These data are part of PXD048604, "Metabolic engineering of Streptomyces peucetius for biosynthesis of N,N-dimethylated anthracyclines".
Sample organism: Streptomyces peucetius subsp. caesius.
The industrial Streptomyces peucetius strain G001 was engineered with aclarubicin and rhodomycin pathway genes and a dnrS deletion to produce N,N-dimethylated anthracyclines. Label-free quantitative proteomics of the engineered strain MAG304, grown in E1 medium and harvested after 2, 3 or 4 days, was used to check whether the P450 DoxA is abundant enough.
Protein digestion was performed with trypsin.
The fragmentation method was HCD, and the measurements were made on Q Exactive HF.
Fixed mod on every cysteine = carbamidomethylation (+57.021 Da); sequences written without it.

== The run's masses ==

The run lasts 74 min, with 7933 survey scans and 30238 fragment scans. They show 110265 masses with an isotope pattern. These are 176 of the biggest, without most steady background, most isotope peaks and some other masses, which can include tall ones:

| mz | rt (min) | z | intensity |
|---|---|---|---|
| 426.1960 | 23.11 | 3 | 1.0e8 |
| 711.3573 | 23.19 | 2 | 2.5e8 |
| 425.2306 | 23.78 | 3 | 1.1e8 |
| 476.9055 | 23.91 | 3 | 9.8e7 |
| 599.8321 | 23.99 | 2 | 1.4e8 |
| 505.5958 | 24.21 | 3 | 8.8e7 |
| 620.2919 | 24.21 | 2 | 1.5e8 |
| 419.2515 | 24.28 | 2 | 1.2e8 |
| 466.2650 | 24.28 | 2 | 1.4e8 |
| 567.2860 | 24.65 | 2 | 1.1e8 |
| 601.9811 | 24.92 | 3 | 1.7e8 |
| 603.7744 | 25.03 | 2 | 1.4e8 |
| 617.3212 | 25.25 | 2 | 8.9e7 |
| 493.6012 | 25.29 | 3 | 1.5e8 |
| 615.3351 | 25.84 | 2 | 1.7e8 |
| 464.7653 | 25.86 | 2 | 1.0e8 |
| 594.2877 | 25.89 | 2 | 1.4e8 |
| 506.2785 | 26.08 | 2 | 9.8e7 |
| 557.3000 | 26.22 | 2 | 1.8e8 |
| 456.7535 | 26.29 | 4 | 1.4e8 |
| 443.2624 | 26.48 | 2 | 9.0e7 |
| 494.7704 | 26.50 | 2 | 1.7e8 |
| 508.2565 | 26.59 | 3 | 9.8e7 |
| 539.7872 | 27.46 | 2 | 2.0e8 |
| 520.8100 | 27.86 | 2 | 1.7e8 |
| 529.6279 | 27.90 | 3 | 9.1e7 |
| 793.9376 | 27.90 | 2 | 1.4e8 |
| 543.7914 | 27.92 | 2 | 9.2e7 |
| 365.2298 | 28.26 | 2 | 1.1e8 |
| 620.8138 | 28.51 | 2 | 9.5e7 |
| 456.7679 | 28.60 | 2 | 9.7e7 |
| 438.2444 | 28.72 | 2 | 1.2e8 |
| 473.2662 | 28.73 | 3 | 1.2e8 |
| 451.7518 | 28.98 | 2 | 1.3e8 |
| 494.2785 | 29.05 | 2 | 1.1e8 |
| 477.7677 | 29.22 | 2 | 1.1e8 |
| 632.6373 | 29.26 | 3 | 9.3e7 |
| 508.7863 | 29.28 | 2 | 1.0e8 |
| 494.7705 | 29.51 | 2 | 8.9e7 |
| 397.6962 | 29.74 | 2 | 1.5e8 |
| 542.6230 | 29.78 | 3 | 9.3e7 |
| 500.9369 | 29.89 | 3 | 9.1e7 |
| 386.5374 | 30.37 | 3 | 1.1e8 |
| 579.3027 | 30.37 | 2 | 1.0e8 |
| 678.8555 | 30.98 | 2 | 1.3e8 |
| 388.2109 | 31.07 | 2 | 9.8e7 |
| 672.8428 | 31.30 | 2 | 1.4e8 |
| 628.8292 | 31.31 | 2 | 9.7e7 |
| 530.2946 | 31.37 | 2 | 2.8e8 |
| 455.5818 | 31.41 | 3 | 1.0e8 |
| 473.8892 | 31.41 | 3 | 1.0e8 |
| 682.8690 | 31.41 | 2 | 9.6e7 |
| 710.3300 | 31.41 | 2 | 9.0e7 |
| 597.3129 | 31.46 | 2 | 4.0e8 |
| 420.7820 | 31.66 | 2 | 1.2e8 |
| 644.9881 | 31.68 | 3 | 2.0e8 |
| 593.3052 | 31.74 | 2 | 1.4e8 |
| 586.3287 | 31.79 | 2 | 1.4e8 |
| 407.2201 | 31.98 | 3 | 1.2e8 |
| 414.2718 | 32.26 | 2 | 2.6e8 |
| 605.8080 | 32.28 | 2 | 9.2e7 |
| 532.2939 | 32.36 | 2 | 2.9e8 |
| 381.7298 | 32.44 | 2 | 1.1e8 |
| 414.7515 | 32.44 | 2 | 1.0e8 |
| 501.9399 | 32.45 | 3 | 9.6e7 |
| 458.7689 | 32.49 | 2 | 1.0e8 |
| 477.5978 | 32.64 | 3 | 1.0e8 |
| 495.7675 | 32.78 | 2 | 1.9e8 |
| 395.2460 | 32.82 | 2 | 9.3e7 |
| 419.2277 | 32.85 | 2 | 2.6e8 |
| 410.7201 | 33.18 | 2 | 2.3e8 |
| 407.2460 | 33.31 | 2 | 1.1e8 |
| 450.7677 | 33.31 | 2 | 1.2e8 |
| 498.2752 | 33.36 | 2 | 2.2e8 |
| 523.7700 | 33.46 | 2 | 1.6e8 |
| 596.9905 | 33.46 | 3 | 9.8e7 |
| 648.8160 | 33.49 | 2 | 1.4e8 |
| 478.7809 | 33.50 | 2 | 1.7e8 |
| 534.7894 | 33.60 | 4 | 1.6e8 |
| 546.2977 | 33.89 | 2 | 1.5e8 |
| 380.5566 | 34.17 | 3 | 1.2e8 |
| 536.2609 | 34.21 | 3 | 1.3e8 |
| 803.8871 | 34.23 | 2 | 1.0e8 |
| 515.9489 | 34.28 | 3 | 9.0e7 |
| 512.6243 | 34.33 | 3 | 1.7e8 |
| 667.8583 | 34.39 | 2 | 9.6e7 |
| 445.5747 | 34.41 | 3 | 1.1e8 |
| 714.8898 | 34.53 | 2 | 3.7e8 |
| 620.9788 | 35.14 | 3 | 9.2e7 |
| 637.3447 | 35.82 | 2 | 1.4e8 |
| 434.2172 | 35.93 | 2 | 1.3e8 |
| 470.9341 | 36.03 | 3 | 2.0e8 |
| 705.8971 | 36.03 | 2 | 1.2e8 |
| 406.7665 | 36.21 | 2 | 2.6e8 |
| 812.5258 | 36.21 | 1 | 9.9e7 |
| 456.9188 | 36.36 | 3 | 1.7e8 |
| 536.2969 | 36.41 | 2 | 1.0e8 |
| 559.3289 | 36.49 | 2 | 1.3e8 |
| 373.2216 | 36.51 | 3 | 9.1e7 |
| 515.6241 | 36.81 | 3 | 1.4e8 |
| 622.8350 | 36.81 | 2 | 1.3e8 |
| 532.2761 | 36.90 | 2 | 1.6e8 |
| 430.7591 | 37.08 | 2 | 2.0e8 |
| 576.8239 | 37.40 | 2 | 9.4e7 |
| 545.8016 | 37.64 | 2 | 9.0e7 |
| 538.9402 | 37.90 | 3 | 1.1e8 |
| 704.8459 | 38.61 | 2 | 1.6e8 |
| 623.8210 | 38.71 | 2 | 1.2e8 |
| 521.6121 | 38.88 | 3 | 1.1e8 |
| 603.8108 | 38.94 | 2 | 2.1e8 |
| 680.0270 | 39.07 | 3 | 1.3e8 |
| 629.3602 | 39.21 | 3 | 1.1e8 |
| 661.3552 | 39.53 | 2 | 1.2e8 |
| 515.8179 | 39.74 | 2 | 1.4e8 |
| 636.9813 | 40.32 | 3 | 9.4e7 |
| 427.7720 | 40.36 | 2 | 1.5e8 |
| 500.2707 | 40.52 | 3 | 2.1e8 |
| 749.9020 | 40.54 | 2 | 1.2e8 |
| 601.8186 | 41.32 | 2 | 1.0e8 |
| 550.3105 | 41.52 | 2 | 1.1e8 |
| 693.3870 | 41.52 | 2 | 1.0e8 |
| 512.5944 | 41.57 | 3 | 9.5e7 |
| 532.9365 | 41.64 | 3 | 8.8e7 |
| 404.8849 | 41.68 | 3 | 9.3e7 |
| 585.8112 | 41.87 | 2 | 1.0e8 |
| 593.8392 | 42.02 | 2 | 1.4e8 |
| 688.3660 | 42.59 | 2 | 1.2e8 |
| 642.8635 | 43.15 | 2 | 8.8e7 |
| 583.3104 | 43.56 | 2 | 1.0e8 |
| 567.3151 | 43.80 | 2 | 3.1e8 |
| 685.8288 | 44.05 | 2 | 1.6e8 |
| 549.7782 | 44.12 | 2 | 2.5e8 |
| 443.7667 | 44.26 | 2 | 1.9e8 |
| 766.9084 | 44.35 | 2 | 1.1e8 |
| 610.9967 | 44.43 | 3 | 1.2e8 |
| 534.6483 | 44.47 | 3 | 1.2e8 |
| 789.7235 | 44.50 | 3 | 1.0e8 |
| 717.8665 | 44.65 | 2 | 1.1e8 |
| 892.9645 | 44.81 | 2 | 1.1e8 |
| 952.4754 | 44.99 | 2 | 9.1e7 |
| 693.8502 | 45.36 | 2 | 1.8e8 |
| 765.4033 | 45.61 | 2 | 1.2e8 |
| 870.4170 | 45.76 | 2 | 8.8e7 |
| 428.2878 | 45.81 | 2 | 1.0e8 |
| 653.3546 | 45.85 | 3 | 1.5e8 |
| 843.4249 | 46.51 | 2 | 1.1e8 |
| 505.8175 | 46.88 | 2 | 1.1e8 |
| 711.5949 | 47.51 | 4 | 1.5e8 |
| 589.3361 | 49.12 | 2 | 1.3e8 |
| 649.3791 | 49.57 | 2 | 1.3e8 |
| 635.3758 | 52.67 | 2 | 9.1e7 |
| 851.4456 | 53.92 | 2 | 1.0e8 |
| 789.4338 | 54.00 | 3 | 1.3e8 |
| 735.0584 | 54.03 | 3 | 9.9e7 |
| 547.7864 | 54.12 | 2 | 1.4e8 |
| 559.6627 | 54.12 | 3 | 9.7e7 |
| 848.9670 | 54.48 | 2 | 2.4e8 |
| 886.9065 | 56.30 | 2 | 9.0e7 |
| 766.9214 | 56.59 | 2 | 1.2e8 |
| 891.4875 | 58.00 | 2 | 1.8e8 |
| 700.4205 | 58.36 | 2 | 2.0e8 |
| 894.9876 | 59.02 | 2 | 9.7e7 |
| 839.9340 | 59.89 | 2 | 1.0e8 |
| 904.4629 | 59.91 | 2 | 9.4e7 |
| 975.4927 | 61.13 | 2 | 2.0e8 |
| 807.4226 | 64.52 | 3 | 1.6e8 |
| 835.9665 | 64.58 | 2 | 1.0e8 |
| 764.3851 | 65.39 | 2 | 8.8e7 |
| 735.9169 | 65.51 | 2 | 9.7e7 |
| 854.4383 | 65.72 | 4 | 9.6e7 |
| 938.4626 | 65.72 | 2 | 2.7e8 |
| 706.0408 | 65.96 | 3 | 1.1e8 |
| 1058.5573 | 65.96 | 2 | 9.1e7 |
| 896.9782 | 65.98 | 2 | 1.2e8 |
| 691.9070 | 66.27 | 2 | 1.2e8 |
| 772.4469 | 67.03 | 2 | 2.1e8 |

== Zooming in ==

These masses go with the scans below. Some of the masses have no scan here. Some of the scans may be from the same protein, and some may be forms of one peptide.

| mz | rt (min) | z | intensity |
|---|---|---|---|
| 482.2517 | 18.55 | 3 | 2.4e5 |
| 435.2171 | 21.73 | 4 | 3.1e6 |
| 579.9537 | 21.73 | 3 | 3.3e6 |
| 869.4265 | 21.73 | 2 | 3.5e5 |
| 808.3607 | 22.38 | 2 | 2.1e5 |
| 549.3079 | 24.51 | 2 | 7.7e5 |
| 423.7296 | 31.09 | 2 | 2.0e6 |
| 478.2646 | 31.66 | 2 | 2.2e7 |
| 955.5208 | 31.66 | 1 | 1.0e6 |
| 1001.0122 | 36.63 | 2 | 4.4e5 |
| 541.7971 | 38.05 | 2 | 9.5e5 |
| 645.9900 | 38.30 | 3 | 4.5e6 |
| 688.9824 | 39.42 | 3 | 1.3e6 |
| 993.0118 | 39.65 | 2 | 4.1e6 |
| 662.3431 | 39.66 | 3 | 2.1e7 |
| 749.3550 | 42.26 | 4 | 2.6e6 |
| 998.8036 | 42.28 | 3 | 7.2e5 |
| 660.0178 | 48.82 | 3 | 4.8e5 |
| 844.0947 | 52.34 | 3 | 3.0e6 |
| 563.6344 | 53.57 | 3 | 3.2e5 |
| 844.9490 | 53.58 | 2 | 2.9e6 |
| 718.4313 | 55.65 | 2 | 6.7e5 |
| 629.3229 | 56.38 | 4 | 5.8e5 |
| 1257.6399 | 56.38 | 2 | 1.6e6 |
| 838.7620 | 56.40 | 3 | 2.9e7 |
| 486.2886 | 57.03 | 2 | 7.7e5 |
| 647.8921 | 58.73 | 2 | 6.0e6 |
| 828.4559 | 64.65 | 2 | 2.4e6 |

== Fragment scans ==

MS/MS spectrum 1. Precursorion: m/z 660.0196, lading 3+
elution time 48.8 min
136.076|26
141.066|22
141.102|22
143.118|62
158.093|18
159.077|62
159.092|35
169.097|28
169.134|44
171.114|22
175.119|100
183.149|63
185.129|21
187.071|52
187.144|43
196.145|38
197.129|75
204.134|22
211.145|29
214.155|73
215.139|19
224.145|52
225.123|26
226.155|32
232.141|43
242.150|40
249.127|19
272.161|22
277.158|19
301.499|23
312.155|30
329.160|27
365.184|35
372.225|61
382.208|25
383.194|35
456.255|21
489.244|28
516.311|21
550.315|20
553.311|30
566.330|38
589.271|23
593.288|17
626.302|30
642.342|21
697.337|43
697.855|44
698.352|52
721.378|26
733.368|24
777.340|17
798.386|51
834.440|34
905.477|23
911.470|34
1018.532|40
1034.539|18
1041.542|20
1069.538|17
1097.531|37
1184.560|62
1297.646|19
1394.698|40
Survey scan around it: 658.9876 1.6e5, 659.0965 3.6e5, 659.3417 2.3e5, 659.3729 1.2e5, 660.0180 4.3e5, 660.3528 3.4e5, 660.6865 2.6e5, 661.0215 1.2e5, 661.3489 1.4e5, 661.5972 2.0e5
Labelled peaks: y1 +R (175.119), y4 +QAD (489.244), y5 +H (626.302), y6 +A (697.337), y7 +T (798.386), y8 +L (911.470), y10 +GE (1097.531), y11 +S (1184.560), y12 +L (1297.646), y13 +P (1394.698), y13²⁺ (697.855), y14²⁺ +A (733.368), b2 +QL (242.150), y1-NH3 (158.093), b2-NH3 (225.123), b3-NH3 (312.155), b4-H2O (382.208), b4-NH3 (383.194), b6-H2O (566.330), a2 (214.155), int LSA (272.161), y13²⁺ M+1 (698.352)
Peptide: QLSALAPLSGELTAHQADR
Confidence: 0.99

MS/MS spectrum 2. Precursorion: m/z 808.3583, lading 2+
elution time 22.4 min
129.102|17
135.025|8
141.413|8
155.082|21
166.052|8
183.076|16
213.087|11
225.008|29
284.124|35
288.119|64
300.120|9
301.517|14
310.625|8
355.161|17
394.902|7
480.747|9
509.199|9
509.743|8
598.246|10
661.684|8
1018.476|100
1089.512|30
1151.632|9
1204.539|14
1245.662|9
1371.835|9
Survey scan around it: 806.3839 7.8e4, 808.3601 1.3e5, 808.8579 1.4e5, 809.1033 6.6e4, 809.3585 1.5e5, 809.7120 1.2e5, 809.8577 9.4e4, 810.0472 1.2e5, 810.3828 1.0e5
Labelled peaks: y11 (1018.476), y11²⁺ (509.743), y12 +A (1089.512), y13 +D (1204.539), b7 (598.246), b6-H2O (509.199), int ADP (284.124), int ADPA (355.161)
Peptide: GADPADAPCTGAAATGGR
Confidence: 0.60

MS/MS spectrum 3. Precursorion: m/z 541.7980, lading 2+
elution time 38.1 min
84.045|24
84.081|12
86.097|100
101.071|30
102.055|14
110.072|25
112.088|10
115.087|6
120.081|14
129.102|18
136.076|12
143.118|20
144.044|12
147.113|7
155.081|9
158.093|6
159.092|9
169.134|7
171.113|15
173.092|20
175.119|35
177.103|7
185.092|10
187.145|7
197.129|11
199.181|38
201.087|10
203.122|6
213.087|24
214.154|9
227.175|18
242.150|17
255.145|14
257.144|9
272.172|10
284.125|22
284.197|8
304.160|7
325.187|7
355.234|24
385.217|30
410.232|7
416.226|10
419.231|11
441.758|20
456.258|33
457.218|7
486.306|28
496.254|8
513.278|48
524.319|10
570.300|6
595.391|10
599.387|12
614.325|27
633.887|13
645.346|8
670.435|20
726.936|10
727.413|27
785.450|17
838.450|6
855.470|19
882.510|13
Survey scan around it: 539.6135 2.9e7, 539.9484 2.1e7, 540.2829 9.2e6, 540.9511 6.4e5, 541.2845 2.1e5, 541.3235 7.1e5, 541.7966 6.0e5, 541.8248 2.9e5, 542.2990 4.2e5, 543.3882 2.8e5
Labelled peaks: y1 +R (175.119), y2 +P (272.172), y4 +TL (486.306), y5 +I (599.387), y6 +A (670.435), y7 +D (785.450), y8 +P (882.510), y8²⁺ (441.758), b2 +AE (201.087), y1-NH3 (158.093), y2-NH3 (255.145), a2 (173.092), int PDA (284.125), imm. E-H2O (84.045), imm. L/I (86.097), imm. E (102.055), imm. R-NH3 (112.088)
Peptide: AEPDAITLPR
Confidence: 0.99
Another precursor seems to contribute: IIQLTPPGSR (2+), giving b2 (227.175), b3 (355.234), y4 (416.226), y5 (513.278), y6 (614.325), y7 (727.413), y8 (855.470)

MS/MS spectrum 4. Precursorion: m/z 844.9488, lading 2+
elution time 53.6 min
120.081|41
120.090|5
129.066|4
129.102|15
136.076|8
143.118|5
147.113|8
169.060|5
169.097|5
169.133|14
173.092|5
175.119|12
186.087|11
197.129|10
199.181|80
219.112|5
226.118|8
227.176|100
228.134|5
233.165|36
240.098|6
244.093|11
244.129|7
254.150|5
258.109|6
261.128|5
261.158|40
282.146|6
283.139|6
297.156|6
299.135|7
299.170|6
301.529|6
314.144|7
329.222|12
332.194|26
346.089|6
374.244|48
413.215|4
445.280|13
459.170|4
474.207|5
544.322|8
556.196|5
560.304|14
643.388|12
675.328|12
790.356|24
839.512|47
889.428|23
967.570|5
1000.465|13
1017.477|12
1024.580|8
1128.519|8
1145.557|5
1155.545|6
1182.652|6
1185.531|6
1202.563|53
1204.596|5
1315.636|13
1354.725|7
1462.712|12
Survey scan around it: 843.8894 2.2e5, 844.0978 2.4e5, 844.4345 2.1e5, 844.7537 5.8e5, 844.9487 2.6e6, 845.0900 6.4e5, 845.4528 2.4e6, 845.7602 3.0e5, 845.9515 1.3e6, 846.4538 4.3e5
Labelled peaks: y1 +K (147.113), y2 +N (261.158), y3 +A (332.194), y4 +I (445.280), y5 +D (560.304), y6 +D (675.328), y7 +D (790.356), y8 +V (889.428), y9 +Q (1017.477), y10 +Q (1145.557), y11 +G (1202.563), y12 +L (1315.636), y13 +F (1462.712), b2 +II (227.176), b3 +F (374.244), y1-H2O (129.102), y2-NH3 (244.129), y9-NH3 (1000.465), y10-NH3 (1128.519), y11-NH3 (1185.531), a2 (199.181), int GQ (186.087), int QV (228.134), int LGQ (299.170), int GQQ (314.144), int DDD (346.089), int GQQV (413.215), int DDDI (459.170), imm. F (120.081)
Peptide: IIFLGQQVDDDIANK
Confidence: 0.99

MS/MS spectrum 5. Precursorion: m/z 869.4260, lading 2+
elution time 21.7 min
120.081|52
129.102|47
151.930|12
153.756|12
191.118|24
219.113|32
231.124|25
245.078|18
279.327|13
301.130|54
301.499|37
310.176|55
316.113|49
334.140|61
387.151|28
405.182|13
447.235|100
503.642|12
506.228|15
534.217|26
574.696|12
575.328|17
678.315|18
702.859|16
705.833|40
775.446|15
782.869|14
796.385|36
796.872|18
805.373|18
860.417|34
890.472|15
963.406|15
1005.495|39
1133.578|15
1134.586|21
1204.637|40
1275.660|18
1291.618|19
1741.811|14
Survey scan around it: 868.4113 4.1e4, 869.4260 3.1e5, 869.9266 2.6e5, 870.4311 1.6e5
Labelled peaks: y2 +YK (310.176), y3 +H (447.235), y4 +K (575.328), y6 +SI (775.446), y7 +D (890.472), y8 +D (1005.495), y10 +AK (1204.637), y11 +A (1275.660), y12²⁺ +E (702.859), b2 +FA (219.113), b3 +D (334.140), b5 +EA (534.217), b9 (963.406), b12 +SIK (1291.618), y1-H2O (129.102), b13-H2O²⁺ (705.833), a2 (191.118), precursor-H2O²⁺ (860.417), int DE (245.078), int HY (301.130), int ADE (316.113), int ADEA (387.151), imm. F (120.081)
Peptide: FADEAAKDDSIKHYK
Confidence: 0.99

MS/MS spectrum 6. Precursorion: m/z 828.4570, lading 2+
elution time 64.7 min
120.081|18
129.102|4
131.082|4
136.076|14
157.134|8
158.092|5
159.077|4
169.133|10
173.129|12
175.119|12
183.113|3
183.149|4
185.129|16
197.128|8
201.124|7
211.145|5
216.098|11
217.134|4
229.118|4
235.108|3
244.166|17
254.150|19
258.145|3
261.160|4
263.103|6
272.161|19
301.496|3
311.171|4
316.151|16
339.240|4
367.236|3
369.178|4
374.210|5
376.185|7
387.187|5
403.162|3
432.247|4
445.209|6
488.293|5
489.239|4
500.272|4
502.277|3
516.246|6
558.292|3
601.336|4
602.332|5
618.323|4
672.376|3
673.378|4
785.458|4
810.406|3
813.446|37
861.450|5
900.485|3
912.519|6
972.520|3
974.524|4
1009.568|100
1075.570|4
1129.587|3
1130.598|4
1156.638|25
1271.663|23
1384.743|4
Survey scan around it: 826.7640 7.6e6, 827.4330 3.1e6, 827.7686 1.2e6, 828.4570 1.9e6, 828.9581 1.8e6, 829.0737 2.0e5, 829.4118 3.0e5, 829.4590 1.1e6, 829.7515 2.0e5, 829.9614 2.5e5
Labelled peaks: y1 +R (175.119), y7 (813.446), y8 +V (912.519), y9 +P (1009.568), y10 +F (1156.638), y11 +D (1271.663), y12 +I (1384.743), b2 +LA (185.129), b3 +S (272.161), b5 +ID (500.272), y1-NH3 (158.092), b3-H2O (254.150), b4-H2O (367.236), a2 (157.134), a3 (244.166), int AS-CO (131.082), int AS (159.077), int PV-CO (169.133), int SI-CO (173.129), int SI-H2O (183.113), int PV (197.128), int SI (201.124), int ID (229.118), int DF-CO (235.108), int DF (263.103), int SID (316.151), int IDF (376.185), int ASID (387.187), imm. F (120.081)
Peptide: LASIDFPVPVEALER
Confidence: 0.99

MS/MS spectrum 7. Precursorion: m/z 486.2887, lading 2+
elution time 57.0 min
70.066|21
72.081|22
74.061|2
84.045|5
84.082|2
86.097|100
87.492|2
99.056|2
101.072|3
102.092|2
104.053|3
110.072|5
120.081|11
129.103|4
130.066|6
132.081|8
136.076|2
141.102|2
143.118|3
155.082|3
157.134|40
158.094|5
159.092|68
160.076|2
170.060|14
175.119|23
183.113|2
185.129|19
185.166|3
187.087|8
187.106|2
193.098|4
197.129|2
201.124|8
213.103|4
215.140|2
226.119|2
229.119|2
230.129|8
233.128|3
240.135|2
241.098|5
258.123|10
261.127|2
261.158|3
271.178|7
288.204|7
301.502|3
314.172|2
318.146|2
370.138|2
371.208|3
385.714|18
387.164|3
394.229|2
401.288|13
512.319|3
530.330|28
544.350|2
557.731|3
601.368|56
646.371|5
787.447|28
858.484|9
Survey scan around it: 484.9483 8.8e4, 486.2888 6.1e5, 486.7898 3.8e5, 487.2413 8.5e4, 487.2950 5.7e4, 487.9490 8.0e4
Labelled peaks: y1 +R (175.119), y2 +L (288.204), y3 +I (401.288), y4 +E (530.330), y5 +A (601.368), y6 +W (787.447), y6²⁺ (394.229), y7 +A (858.484), b2 +LA (185.129), b3 +W (371.208), y1-NH3 (158.094), y2-NH3 (271.178), y4-H2O (512.319), y6-NH3²⁺ (385.714), a2 (157.134), int AW-CO (230.129), int AW (258.123), int AEI (314.172), int WAE (387.164), imm. E-H2O (84.045), imm. L/I (86.097), imm. W (159.092)
Peptide: LAWAEILR
Confidence: 0.99

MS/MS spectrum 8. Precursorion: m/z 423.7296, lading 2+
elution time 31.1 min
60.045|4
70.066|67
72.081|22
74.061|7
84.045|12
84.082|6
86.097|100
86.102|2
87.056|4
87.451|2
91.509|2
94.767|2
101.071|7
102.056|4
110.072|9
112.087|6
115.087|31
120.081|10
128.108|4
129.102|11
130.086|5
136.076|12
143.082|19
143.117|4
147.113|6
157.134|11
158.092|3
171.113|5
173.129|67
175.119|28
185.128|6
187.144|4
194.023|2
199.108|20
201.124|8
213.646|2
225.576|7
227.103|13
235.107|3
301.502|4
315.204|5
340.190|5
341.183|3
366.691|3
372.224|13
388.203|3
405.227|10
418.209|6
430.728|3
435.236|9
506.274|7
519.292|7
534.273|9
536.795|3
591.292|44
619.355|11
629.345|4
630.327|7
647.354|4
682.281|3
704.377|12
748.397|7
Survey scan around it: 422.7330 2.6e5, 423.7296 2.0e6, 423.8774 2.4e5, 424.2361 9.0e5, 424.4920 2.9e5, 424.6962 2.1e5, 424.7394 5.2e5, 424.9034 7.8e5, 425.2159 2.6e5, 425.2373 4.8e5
Labelled peaks: y1 +R (175.119), y3 +MV (405.227), y4 +E (534.273), y5 +G (591.292), y6 +L (704.377), b2 +AA (143.082), y1-NH3 (158.092), a2 (115.087), imm. V (72.081), imm. E-H2O (84.045), imm. L/I (86.097), imm. E (102.056), imm. R-NH3 (112.087)
Peptide: AALGEMVR
Confidence: 0.99

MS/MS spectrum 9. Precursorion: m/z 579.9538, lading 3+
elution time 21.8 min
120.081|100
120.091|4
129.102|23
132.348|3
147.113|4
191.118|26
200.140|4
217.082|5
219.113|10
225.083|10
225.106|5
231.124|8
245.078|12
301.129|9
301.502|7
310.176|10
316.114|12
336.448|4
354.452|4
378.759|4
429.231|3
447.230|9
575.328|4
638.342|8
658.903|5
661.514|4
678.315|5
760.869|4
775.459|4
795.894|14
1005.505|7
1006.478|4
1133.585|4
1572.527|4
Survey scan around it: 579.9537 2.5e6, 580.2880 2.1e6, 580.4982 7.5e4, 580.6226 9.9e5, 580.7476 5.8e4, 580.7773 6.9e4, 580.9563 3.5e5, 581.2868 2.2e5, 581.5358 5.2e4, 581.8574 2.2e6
Same neutral mass as scan 5, in a different charge state and at about the same time. Recurring here: scan 5's b2, y2, y3, y4, y6 and y8.
Labelled peaks: y1 +K (147.113), y2 +Y (310.176), y3 +H (447.230), y4 +K (575.328), y6 +SI (775.459), y8 +DD (1005.505), y9 +K (1133.585), y11²⁺ +AA (638.342), y14²⁺ +ADE (795.894), b2 +FA (219.113), y1-H2O (129.102), a2 (191.118), int AK (200.140), int DE-CO (217.082), int DE (245.078), int HY (301.129), int ADE (316.114), imm. F (120.081)
Peptide: FADEAAKDDSIKHYK
Confidence: 0.99

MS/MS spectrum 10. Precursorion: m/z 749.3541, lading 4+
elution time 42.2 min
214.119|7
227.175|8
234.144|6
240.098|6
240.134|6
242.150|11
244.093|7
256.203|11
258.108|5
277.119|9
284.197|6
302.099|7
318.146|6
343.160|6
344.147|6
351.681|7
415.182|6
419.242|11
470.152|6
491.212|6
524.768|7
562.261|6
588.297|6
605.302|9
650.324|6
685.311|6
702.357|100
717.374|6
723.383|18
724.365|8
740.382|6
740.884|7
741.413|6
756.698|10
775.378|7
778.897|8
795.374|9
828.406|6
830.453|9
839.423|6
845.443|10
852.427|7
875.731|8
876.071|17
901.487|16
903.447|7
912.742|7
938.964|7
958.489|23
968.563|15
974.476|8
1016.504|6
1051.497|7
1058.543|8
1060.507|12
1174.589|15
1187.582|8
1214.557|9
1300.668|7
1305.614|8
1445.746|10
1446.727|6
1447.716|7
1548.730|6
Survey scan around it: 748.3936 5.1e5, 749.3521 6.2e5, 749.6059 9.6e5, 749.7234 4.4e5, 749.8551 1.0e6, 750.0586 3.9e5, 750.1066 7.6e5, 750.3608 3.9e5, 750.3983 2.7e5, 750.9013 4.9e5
Labelled peaks: y3 +FPR (419.242), y5 +GE (605.302), y6 +P (702.357), y6²⁺ (351.681), y7 +K (830.453), y8 +A (901.487), y9 +D (1016.504), y11 +GT (1174.589), y12 +M (1305.614), y14 +AA (1447.716), y14²⁺ (724.365), y15 +T (1548.730), y17²⁺ +EK (903.447), y18²⁺ +A (938.964), y19²⁺ +A (974.476), y21²⁺ +GD (1060.507), y26³⁺ (875.731), b3 +AVA (242.150), y21-H2O²⁺ (1051.497), int GGE (244.093), int DAA (258.108), int EF (277.119), int GED (302.099), y26³⁺ M+1 (876.071)
Peptide: AVAQGGEDFGDAAEKTAAMGTDAKPGEFPR
Confidence: 0.99

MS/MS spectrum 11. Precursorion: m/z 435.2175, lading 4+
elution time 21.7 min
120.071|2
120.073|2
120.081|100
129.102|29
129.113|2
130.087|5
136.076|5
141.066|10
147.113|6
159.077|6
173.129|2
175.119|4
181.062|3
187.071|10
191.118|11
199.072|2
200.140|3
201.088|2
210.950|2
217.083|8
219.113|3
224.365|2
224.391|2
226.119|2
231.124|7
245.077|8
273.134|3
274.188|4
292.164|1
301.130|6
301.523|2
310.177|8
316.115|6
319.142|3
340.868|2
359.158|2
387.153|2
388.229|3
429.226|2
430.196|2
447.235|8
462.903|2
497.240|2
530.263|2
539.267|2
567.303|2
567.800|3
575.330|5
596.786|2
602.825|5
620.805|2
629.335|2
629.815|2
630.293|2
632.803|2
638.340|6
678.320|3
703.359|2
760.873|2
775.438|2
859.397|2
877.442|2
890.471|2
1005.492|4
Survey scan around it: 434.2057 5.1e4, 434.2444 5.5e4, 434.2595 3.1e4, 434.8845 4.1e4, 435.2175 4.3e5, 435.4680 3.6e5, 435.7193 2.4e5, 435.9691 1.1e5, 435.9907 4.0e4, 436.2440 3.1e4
The same neutral mass as scan 9, at another charge and at about the same time. The peaks in common include scan 9's b2, y1, y2, y3, y4, y8 and y11²⁺.
Labelled peaks: y1 +K (147.113), y2 +Y (310.177), y3 +H (447.235), y4 +K (575.330), y6 +SI (775.438), y6²⁺ (388.229), y7 +D (890.471), y8 +D (1005.492), y9²⁺ +K (567.303), y10²⁺ +A (602.825), y11²⁺ +A (638.340), b2 +FA (219.113), y1-H2O (129.102), y1-NH3 (130.087), y2-H2O (292.164), y3-H2O (429.226), y11-H2O²⁺ (629.335), a2 (191.118), int AD-CO (159.077), int AD (187.071), int AK (200.140), int EA (201.088), int DE-CO (217.083), int DE (245.077), int HY-CO (273.134), int HY (301.130), int ADE (316.115), int KDD (359.158), int ADEA (387.153), int AKDD (430.196), imm. F (120.081), imm. Y (136.076)
Peptide: FADEAAKDDSIKHYK
Confidence: 0.99

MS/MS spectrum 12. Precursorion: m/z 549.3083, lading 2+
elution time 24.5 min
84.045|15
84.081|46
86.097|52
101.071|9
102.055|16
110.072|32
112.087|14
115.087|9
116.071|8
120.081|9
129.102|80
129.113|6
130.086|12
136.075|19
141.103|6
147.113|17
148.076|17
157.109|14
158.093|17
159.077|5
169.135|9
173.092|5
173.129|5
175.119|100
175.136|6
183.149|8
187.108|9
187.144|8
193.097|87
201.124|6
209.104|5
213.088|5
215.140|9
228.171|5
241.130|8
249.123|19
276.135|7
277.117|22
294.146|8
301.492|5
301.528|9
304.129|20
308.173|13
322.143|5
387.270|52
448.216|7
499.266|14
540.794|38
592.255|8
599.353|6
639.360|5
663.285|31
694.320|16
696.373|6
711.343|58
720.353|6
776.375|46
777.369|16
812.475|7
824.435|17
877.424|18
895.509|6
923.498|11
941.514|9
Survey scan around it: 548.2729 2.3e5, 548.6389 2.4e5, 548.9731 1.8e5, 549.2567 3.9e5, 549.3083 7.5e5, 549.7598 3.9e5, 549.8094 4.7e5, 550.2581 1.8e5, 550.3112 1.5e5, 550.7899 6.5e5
Labelled peaks: y1 +R (175.119), y3 +LV (387.270), y5 +PD (599.353), y7 +VN (812.475), y8 +E (941.514), b4 (499.266), b6 +PD (711.343), b7 +L (824.435), b8 +V (923.498), y1-H2O (157.109), y1-NH3 (158.093), y6-NH3 (696.373), b4-H2O²⁺ (241.130), b6-NH3 (694.320), a1 (129.113), a8 (895.509), precursor-NH3²⁺ (540.794), imm. E-H2O (84.045), imm. L/I (86.097), imm. E (102.055), imm. R-NH3 (112.087)
Peptide: REVNPDLVR
Confidence: 0.99

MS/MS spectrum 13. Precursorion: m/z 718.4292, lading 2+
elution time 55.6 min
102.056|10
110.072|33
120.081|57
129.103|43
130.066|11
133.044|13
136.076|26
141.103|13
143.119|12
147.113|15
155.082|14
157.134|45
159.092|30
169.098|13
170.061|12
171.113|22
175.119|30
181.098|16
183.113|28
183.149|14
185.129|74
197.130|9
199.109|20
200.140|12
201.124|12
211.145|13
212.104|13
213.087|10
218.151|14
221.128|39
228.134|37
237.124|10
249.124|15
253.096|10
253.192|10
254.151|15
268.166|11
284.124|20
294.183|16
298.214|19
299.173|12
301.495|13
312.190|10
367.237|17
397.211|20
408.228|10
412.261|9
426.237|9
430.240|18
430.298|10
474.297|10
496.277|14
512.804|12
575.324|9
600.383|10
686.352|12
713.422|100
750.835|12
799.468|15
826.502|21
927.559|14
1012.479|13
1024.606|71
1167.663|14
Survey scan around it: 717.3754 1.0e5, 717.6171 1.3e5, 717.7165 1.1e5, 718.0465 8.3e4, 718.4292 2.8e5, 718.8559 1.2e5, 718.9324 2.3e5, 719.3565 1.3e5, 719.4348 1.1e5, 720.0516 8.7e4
Labelled peaks: y1 +K (147.113), y2 +A (218.151), y4 +LV (430.298), y7 +PAD (713.422), y8 +L (826.502), y9 +T (927.559), y10 +P (1024.606), y10²⁺ (512.804), b2 +LA (185.129), b3 +L (298.214), b4 +N (412.261), y1-H2O (129.103), y2-H2O (200.140), y2-NH3 (201.124), a2 (157.134), int PAD (284.124), int ALN (299.173), int LPAD (397.211), int LNPT (426.237), int PADLV (496.277)
Peptide: LALNPTLPADLVAK
Confidence: 0.99

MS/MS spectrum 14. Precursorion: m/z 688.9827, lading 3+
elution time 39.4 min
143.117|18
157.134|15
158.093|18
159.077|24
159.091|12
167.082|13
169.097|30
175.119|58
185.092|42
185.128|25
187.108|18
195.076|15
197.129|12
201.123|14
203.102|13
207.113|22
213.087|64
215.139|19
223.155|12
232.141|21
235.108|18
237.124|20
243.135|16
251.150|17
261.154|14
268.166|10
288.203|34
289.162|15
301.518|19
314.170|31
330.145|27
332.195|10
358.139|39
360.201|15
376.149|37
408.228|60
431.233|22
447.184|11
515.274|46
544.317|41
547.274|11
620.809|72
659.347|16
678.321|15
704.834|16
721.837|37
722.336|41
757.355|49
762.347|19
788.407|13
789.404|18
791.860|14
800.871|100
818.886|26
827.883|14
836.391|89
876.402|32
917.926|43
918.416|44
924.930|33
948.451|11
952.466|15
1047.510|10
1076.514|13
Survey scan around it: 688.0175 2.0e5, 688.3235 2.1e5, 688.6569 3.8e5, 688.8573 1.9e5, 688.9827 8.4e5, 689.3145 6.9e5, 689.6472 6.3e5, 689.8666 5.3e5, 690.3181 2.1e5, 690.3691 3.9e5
Labelled peaks: y1 +R (175.119), y2 +G (232.141), y3 +G (289.162), y4 +A (360.201), y5 +A (431.233), y6 +I (544.317), y7 +D (659.347), y8²⁺ +R (408.228), y10²⁺ +YD (547.274), y11²⁺ +F (620.809), y12²⁺ +D (678.321), y13²⁺ +S (721.837), y14²⁺ +A (757.355), y15²⁺ +S (800.871), y16²⁺ +A (836.391), y17²⁺ +Y (917.926), y1-NH3 (158.093), y10-NH3 (1076.514), y15-H2O²⁺ (791.860), y16-NH3²⁺ (827.883), b2-H2O (213.087), b3-H2O (376.149), b4-H2O (447.184), a2 (203.102), int IA-CO (157.134), int AS (159.077), int IA (185.128), int YA-CO (207.113), int YA (235.108), y13²⁺ M+1 (722.336)
Peptide: ETYASASDFYDRDIAAGGR
Confidence: 0.99

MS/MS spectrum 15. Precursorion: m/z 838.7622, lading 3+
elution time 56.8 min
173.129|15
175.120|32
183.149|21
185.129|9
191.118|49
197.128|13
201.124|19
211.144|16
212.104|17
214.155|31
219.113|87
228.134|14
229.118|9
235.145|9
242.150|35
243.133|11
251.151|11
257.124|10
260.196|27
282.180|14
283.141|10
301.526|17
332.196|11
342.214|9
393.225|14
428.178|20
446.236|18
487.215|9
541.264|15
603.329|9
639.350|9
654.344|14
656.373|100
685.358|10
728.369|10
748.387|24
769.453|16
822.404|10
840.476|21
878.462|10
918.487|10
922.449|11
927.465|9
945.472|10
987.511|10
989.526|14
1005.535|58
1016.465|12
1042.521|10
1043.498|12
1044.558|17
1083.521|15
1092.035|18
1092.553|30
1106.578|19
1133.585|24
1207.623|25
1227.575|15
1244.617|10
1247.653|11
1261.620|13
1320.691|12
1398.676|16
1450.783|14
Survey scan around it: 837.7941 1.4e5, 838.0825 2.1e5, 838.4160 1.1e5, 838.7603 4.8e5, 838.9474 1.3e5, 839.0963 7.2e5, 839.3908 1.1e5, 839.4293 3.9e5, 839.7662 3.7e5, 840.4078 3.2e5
Labelled peaks: y2 +IK (260.196), y8 (748.387), y10 +GL (918.487), y11 +A (989.526), y13 +GS (1133.585), y14 +Q (1261.620), y15 +H (1398.676), y18²⁺ +ILM (878.462), y21²⁺ +NTD (1043.498), y22²⁺ +P (1092.035), b2 +FA (219.113), b3 +L (332.196), y14-NH3 (1244.617), y19-NH3²⁺ (927.465), y22-NH3²⁺ (1083.521), a2 (191.118), int GLG (228.134), int AGL (242.150), int ALP (282.180), int PNTD (428.178), int PNTDI (541.264), int PNTDIL (654.344)
Peptide: FALPNTDILMHQGSAGLGGTASDIK
Confidence: 0.90

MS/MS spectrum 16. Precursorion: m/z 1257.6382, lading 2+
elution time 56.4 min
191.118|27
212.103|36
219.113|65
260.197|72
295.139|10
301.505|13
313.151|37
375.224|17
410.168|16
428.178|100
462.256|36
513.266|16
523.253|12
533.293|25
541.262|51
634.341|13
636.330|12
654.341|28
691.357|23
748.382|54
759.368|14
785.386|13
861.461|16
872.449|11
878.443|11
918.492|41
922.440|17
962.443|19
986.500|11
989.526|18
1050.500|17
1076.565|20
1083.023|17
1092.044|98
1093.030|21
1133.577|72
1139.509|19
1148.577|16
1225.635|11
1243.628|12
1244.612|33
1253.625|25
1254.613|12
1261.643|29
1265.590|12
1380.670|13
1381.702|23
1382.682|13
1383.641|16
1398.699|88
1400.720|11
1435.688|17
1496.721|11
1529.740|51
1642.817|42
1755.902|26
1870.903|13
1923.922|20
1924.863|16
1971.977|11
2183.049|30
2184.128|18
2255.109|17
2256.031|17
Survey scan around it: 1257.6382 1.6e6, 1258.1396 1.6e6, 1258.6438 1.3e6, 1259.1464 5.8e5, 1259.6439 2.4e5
The same neutral mass as scan 15, in a different charge state and at about the same time. The peaks in common include that scan's y8, y10, y11, y13, y14, y15, y18²⁺ and y22²⁺.
Labelled peaks: y2 +IK (260.197), y3 +D (375.224), y4 +S (462.256), y5 +A (533.293), y6 +T (634.341), y7 +G (691.357), y8 +G (748.382), y9 +L (861.461), y10 +G (918.492), y11 +A (989.526), y12 +S (1076.565), y13 +G (1133.577), y14 +Q (1261.643), y15 +H (1398.699), y16 +M (1529.740), y17 +L (1642.817), y18 +I (1755.902), y18²⁺ (878.443), y19 +D (1870.903), y20 +T (1971.977), y20²⁺ (986.500), y22 +PN (2183.049), y22²⁺ (1092.044), y23²⁺ +L (1148.577), b2 +FA (219.113), b7 (759.368), b8 +I (872.449), b11 +LMH (1253.625), b12 +Q (1381.702), b23 (2255.109), y14-H2O (1243.628), y14-NH3 (1244.612), y15-H2O (1380.670), y22-H2O²⁺ (1083.023), a2 (191.118), a11 (1225.635), int PN (212.103), int PNT-H2O (295.139), int PNT (313.151), int PNTD (428.178), int PNTDI (541.262), int PNTDIL (654.341)
Peptide: FALPNTDILMHQGSAGLGGTASDIK
Confidence: 0.99

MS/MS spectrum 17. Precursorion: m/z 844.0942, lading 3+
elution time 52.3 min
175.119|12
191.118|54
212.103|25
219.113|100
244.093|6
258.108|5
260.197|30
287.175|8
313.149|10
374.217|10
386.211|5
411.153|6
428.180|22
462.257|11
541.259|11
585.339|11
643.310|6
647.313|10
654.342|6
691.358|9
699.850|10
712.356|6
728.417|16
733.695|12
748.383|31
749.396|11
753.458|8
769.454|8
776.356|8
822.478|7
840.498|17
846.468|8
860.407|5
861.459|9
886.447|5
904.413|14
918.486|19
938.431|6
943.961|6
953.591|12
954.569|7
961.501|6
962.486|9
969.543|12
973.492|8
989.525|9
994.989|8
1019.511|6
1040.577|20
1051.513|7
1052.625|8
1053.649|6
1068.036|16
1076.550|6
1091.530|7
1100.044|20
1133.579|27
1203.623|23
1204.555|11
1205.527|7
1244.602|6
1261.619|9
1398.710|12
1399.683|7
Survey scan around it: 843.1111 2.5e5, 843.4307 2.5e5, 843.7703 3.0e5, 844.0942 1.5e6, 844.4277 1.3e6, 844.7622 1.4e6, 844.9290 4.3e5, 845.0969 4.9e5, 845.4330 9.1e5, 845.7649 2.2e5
Against scan 15, the neutral mass is about 16.00 Da heavier. Recurring here: that scan's b2, y2, y8, y10, y11, y13 and y14. Moved by the same mass, divided by the ion's charge: scan 15's y18²⁺ to 886.447, y21²⁺ to 1051.513, y22²⁺ to 1100.044.
Labelled peaks: y2 +IK (260.197), y4 +SD (462.257), y7 +GTA (691.358), y8 +G (748.383), y9 +L (861.459), y10 +G (918.486), y11 +A (989.525), y12 +S (1076.550), y13 +G (1133.579), y14 +Q (1261.619), y15 +H (1398.710), y15²⁺ (699.850), y18²⁺ +ILM(+15.99) (886.447), y19²⁺ +D (943.961), y21²⁺ +NT (1051.513), y22²⁺ +P (1100.044), y22³⁺ (733.695), b2 +FA (219.113), y14-NH3 (1244.602), y21-CH4SO²⁺ (1019.511), y22-CH4SO²⁺ (1068.036), y22-NH3²⁺ (1091.530), a2 (191.118), int PN (212.103), int PNT (313.149), int PNTD (428.180), int PNTDI (541.259), int PNTDIL (654.342)
Peptide: FALPNTDILM(+15.99)HQGSAGLGGTASDIK
Confidence: 0.99

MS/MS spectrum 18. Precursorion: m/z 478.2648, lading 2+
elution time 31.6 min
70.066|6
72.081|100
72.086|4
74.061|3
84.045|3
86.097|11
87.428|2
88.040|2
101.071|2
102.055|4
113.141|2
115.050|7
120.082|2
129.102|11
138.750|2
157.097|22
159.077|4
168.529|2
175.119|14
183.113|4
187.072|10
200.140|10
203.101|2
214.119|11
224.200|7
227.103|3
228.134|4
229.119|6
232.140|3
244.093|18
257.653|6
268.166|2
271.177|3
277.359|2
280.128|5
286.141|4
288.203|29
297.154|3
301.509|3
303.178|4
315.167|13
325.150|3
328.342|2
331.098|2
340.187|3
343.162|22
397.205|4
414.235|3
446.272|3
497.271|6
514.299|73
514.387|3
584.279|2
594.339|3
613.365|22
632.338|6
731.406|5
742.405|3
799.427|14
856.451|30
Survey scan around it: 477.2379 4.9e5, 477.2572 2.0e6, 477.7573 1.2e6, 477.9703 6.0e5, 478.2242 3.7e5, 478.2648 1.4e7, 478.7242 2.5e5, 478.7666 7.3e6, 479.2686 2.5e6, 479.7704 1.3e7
Labelled peaks: y1 +R (175.119), y2 +L (288.203), y4 +PE (514.299), y4²⁺ (257.653), y5 +V (613.365), y6 +E (742.405), y7 +G (799.427), y8 +G (856.451), b2 +VG (157.097), b3 +G (214.119), b4 +E (343.162), y2-NH3 (271.177), y4-NH3 (497.271), b4-H2O (325.150), a2 (129.102), a4 (315.167), int GG (115.050), int GE-CO (159.077), int GE (187.072), int PE (227.103), int EV (229.119), int GGE (244.093), int GEV (286.141), int PEL (340.187), imm. P (70.066), imm. V (72.081), imm. E-H2O (84.045), imm. L/I (86.097), imm. E (102.055)
Peptide: VGGEVPELR
Confidence: 0.99

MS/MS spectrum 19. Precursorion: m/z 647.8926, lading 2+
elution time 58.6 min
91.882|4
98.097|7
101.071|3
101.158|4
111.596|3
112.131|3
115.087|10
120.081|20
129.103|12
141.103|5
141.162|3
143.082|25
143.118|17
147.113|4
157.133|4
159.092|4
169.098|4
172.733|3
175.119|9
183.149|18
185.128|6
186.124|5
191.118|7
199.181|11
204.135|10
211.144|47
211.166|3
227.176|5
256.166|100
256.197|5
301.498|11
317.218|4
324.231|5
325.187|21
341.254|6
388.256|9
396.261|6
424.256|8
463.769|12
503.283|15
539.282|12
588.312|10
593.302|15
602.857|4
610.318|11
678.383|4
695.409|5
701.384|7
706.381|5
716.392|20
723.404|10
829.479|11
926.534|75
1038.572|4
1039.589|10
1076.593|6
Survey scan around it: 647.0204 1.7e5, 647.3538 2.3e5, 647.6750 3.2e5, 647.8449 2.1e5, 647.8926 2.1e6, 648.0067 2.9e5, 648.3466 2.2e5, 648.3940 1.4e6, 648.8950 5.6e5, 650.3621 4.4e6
Labelled peaks: y1 +K (147.113), y2 +G (204.135), y3 +L (317.218), y4 +A (388.256), y5 +D (503.283), y7 +NV (716.392), y8 +L (829.479), y9 +P (926.534), y9²⁺ (463.769), b2 +AA (143.082), b3 +L (256.166), y1-H2O (129.103), y2-H2O (186.124), a2 (115.087), int AL-CO (157.133), int LP-CO (183.149), int AL (185.128), int LL-CO (199.181), int LP (211.144), int LL (227.176), int LLP (324.231), int PLN (325.187), int PLNV (424.256), int PLNVD (539.282), int PLNVDA (610.318)
Peptide: AALLPLNVDALGK
Confidence: 0.99

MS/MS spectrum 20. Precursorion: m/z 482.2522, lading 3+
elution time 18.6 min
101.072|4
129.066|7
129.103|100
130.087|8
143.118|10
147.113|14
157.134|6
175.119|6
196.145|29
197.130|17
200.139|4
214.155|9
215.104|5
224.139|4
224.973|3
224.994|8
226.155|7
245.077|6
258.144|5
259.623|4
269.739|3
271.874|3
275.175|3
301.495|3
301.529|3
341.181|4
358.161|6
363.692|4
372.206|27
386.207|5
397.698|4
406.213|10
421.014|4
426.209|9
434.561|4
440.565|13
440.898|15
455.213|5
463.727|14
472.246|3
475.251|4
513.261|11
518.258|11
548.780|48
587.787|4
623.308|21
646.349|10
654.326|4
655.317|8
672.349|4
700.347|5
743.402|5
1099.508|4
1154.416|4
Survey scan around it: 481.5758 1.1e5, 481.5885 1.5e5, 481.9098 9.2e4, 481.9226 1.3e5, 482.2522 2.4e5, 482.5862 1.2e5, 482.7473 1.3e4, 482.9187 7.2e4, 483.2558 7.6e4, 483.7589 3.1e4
Labelled peaks: -
Peptide: not identified

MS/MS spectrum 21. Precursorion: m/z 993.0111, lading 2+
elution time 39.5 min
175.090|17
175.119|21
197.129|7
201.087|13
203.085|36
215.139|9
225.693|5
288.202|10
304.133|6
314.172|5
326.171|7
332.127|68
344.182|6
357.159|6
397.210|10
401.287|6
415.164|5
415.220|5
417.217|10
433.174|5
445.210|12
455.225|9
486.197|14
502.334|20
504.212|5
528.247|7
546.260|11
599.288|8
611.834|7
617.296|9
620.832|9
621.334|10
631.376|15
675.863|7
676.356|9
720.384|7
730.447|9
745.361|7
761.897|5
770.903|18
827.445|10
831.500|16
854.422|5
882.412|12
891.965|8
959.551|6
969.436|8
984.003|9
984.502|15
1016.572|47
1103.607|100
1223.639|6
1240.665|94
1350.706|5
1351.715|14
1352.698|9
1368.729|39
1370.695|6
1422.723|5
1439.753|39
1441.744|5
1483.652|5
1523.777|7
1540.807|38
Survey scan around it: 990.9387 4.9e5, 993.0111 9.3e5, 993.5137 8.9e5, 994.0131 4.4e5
Labelled peaks: y1 +R (175.119), y2 +I (288.202), y3 +I (401.287), y4 +T (502.334), y5 +E (631.376), y6 +V (730.447), y7 +T (831.500), y8 +Q (959.551), y9 +G (1016.572), y10 +S (1103.607), y11 +H (1240.665), y11²⁺ (620.832), y12 +Q (1368.729), y13 +A (1439.753), y13²⁺ (720.384), y14 +T (1540.807), y14²⁺ (770.903), y15²⁺ +I (827.445), y16²⁺ +E (891.965), b2 +MA (203.085), b3 +E (332.127), b4 +I (445.210), b5 +T (546.260), b6 +A (617.296), b7 +Q (745.361), b8 +H (882.412), b9 +S (969.436), y11-NH3 (1223.639), y11-H2O²⁺ (611.834), y12-H2O (1350.706), y12-H2O²⁺ (675.863), y12-NH3²⁺ (676.356), y13-NH3 (1422.723), y14-NH3 (1523.777), y14-H2O²⁺ (761.897), b5-H2O (528.247), b6-H2O (599.288), a2 (175.090), a3 (304.133), a4 (417.217), a8 (854.422), precursor-H2O²⁺ (984.003), precursor-NH3²⁺ (984.502), int IT-H2O (197.129), int AE (201.087), int IT (215.139), int AEI (314.172), int EIT-H2O (326.171), int EIT (344.182), int AEIT (415.220), y11²⁺ M+1 (621.334)
Peptide: MAEITAQHSGQTVETIIR
Confidence: 0.99

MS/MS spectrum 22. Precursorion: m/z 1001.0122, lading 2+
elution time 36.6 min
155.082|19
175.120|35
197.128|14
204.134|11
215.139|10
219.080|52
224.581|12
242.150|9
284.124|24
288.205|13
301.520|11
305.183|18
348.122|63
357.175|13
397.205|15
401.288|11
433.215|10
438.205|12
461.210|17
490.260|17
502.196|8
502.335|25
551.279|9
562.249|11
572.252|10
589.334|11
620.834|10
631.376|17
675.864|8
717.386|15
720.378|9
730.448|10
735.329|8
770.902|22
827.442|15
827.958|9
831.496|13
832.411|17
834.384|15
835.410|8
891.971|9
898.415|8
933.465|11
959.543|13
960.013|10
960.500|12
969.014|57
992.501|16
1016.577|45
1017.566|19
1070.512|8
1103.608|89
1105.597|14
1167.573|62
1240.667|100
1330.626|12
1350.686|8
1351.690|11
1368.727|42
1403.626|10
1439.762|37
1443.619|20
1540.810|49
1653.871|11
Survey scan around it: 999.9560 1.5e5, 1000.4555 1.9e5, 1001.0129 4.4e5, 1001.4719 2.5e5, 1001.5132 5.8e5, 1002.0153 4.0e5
Relative to scan 21, this peptide measures about 16.00 Da heavier. Recurring here: that scan's y11²⁺, y12, y13, y13²⁺, y14, y14²⁺, y15²⁺ and y16²⁺. Moved by the same mass: that scan's b2 to 219.080, b3 to 348.122, b4 to 461.210, b5 to 562.249, b8 to 898.415.
Labelled peaks: y1 +R (175.120), y2 +I (288.205), y3 +I (401.288), y4 +T (502.335), y5 +E (631.376), y6 +V (730.448), y7 +T (831.496), y8 +Q (959.543), y9 +G (1016.577), y10 +S (1103.608), y11 +H (1240.667), y11²⁺ (620.834), y12 +Q (1368.727), y13 +A (1439.762), y13²⁺ (720.378), y14 +T (1540.810), y14²⁺ (770.902), y15²⁺ +I (827.442), y16²⁺ +E (891.971), b2 +M(+15.99)A (219.080), b3 +E (348.122), b4 +I (461.210), b5 +T (562.249), b8 +AQH (898.415), y12-NH3 (1351.690), y12-H2O²⁺ (675.864), b2-CH4SO (155.082), b3-CH4SO (284.124), a4 (433.215), precursor-CH4SO²⁺ (969.014), precursor-NH3²⁺ (992.501), int IT-H2O (197.128), int IT (215.139)
Peptide: M(+15.99)AEITAQHSGQTVETIIR
Confidence: 0.99

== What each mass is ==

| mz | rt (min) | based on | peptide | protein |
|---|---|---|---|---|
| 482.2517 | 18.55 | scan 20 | no label | - |
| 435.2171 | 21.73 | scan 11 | FADEAAKDDSIKHYK | - |
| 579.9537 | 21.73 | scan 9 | FADEAAKDDSIKHYK | - |
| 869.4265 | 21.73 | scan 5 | FADEAAKDDSIKHYK | - |
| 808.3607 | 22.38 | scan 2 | GADPADAPCTGAAATGGR (uncertain) | - |
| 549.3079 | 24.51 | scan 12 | REVNPDLVR | DEAD/DEAH box helicase (A0ABY6I5E1) |
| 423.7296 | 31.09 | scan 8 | AALGEMVR | DEAD/DEAH box helicase (A0ABY6I5E1) |
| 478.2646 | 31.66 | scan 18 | VGGEVPELR | - |
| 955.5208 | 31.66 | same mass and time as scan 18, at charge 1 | VGGEVPELR | - |
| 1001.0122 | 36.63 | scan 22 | M(+15.99)AEITAQHSGQTVETIIR | clpP |
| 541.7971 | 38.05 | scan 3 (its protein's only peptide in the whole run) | AEPDAITLPR | Uncharacterized protein (A0ABY6IDB7) (rests on one peptide) |
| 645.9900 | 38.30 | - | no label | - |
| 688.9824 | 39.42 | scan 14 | ETYASASDFYDRDIAAGGR | - |
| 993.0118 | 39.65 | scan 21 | MAEITAQHSGQTVETIIR | clpP |
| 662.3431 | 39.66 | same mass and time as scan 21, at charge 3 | MAEITAQHSGQTVETIIR | clpP |
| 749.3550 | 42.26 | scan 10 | AVAQGGEDFGDAAEKTAAMGTDAKPGEFPR | - |
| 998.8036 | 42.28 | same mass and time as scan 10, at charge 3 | AVAQGGEDFGDAAEKTAAMGTDAKPGEFPR | - |
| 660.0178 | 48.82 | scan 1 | QLSALAPLSGELTAHQADR | - |
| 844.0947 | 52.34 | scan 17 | FALPNTDILM(+15.99)HQGSAGLGGTASDIK | clpP |
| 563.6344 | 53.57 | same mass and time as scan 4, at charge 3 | IIFLGQQVDDDIANK | clpP |
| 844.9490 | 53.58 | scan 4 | IIFLGQQVDDDIANK | clpP |
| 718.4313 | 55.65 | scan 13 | LALNPTLPADLVAK | - |
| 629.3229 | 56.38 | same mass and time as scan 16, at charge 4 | FALPNTDILMHQGSAGLGGTASDIK | clpP |
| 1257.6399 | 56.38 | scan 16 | FALPNTDILMHQGSAGLGGTASDIK | clpP |
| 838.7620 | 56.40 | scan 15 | FALPNTDILMHQGSAGLGGTASDIK | clpP |
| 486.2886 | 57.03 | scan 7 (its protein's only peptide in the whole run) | LAWAEILR | PH domain-containing protein (A0ABY6I2J3) (rests on one peptide) |
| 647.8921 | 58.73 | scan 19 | AALLPLNVDALGK | - |
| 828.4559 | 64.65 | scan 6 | LASIDFPVPVEALER | DEAD/DEAH box helicase (A0ABY6I5E1) |

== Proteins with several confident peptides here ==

- Scans 4, 15, 16, 17, 21 and 22: 3 peptides of ATP-dependent Clp protease proteolytic subunit (clpP, A0ABY6IHH4). These scans cover residues 27-41, 110-134 and 147-164 of its 201 residues.
- Scans 6, 8 and 12: 3 peptides of DEAD/DEAH box helicase (OGH68_06810, A0ABY6I5E1). These scans cover residues 241-249, 636-650 and 832-839 of its 942 residues.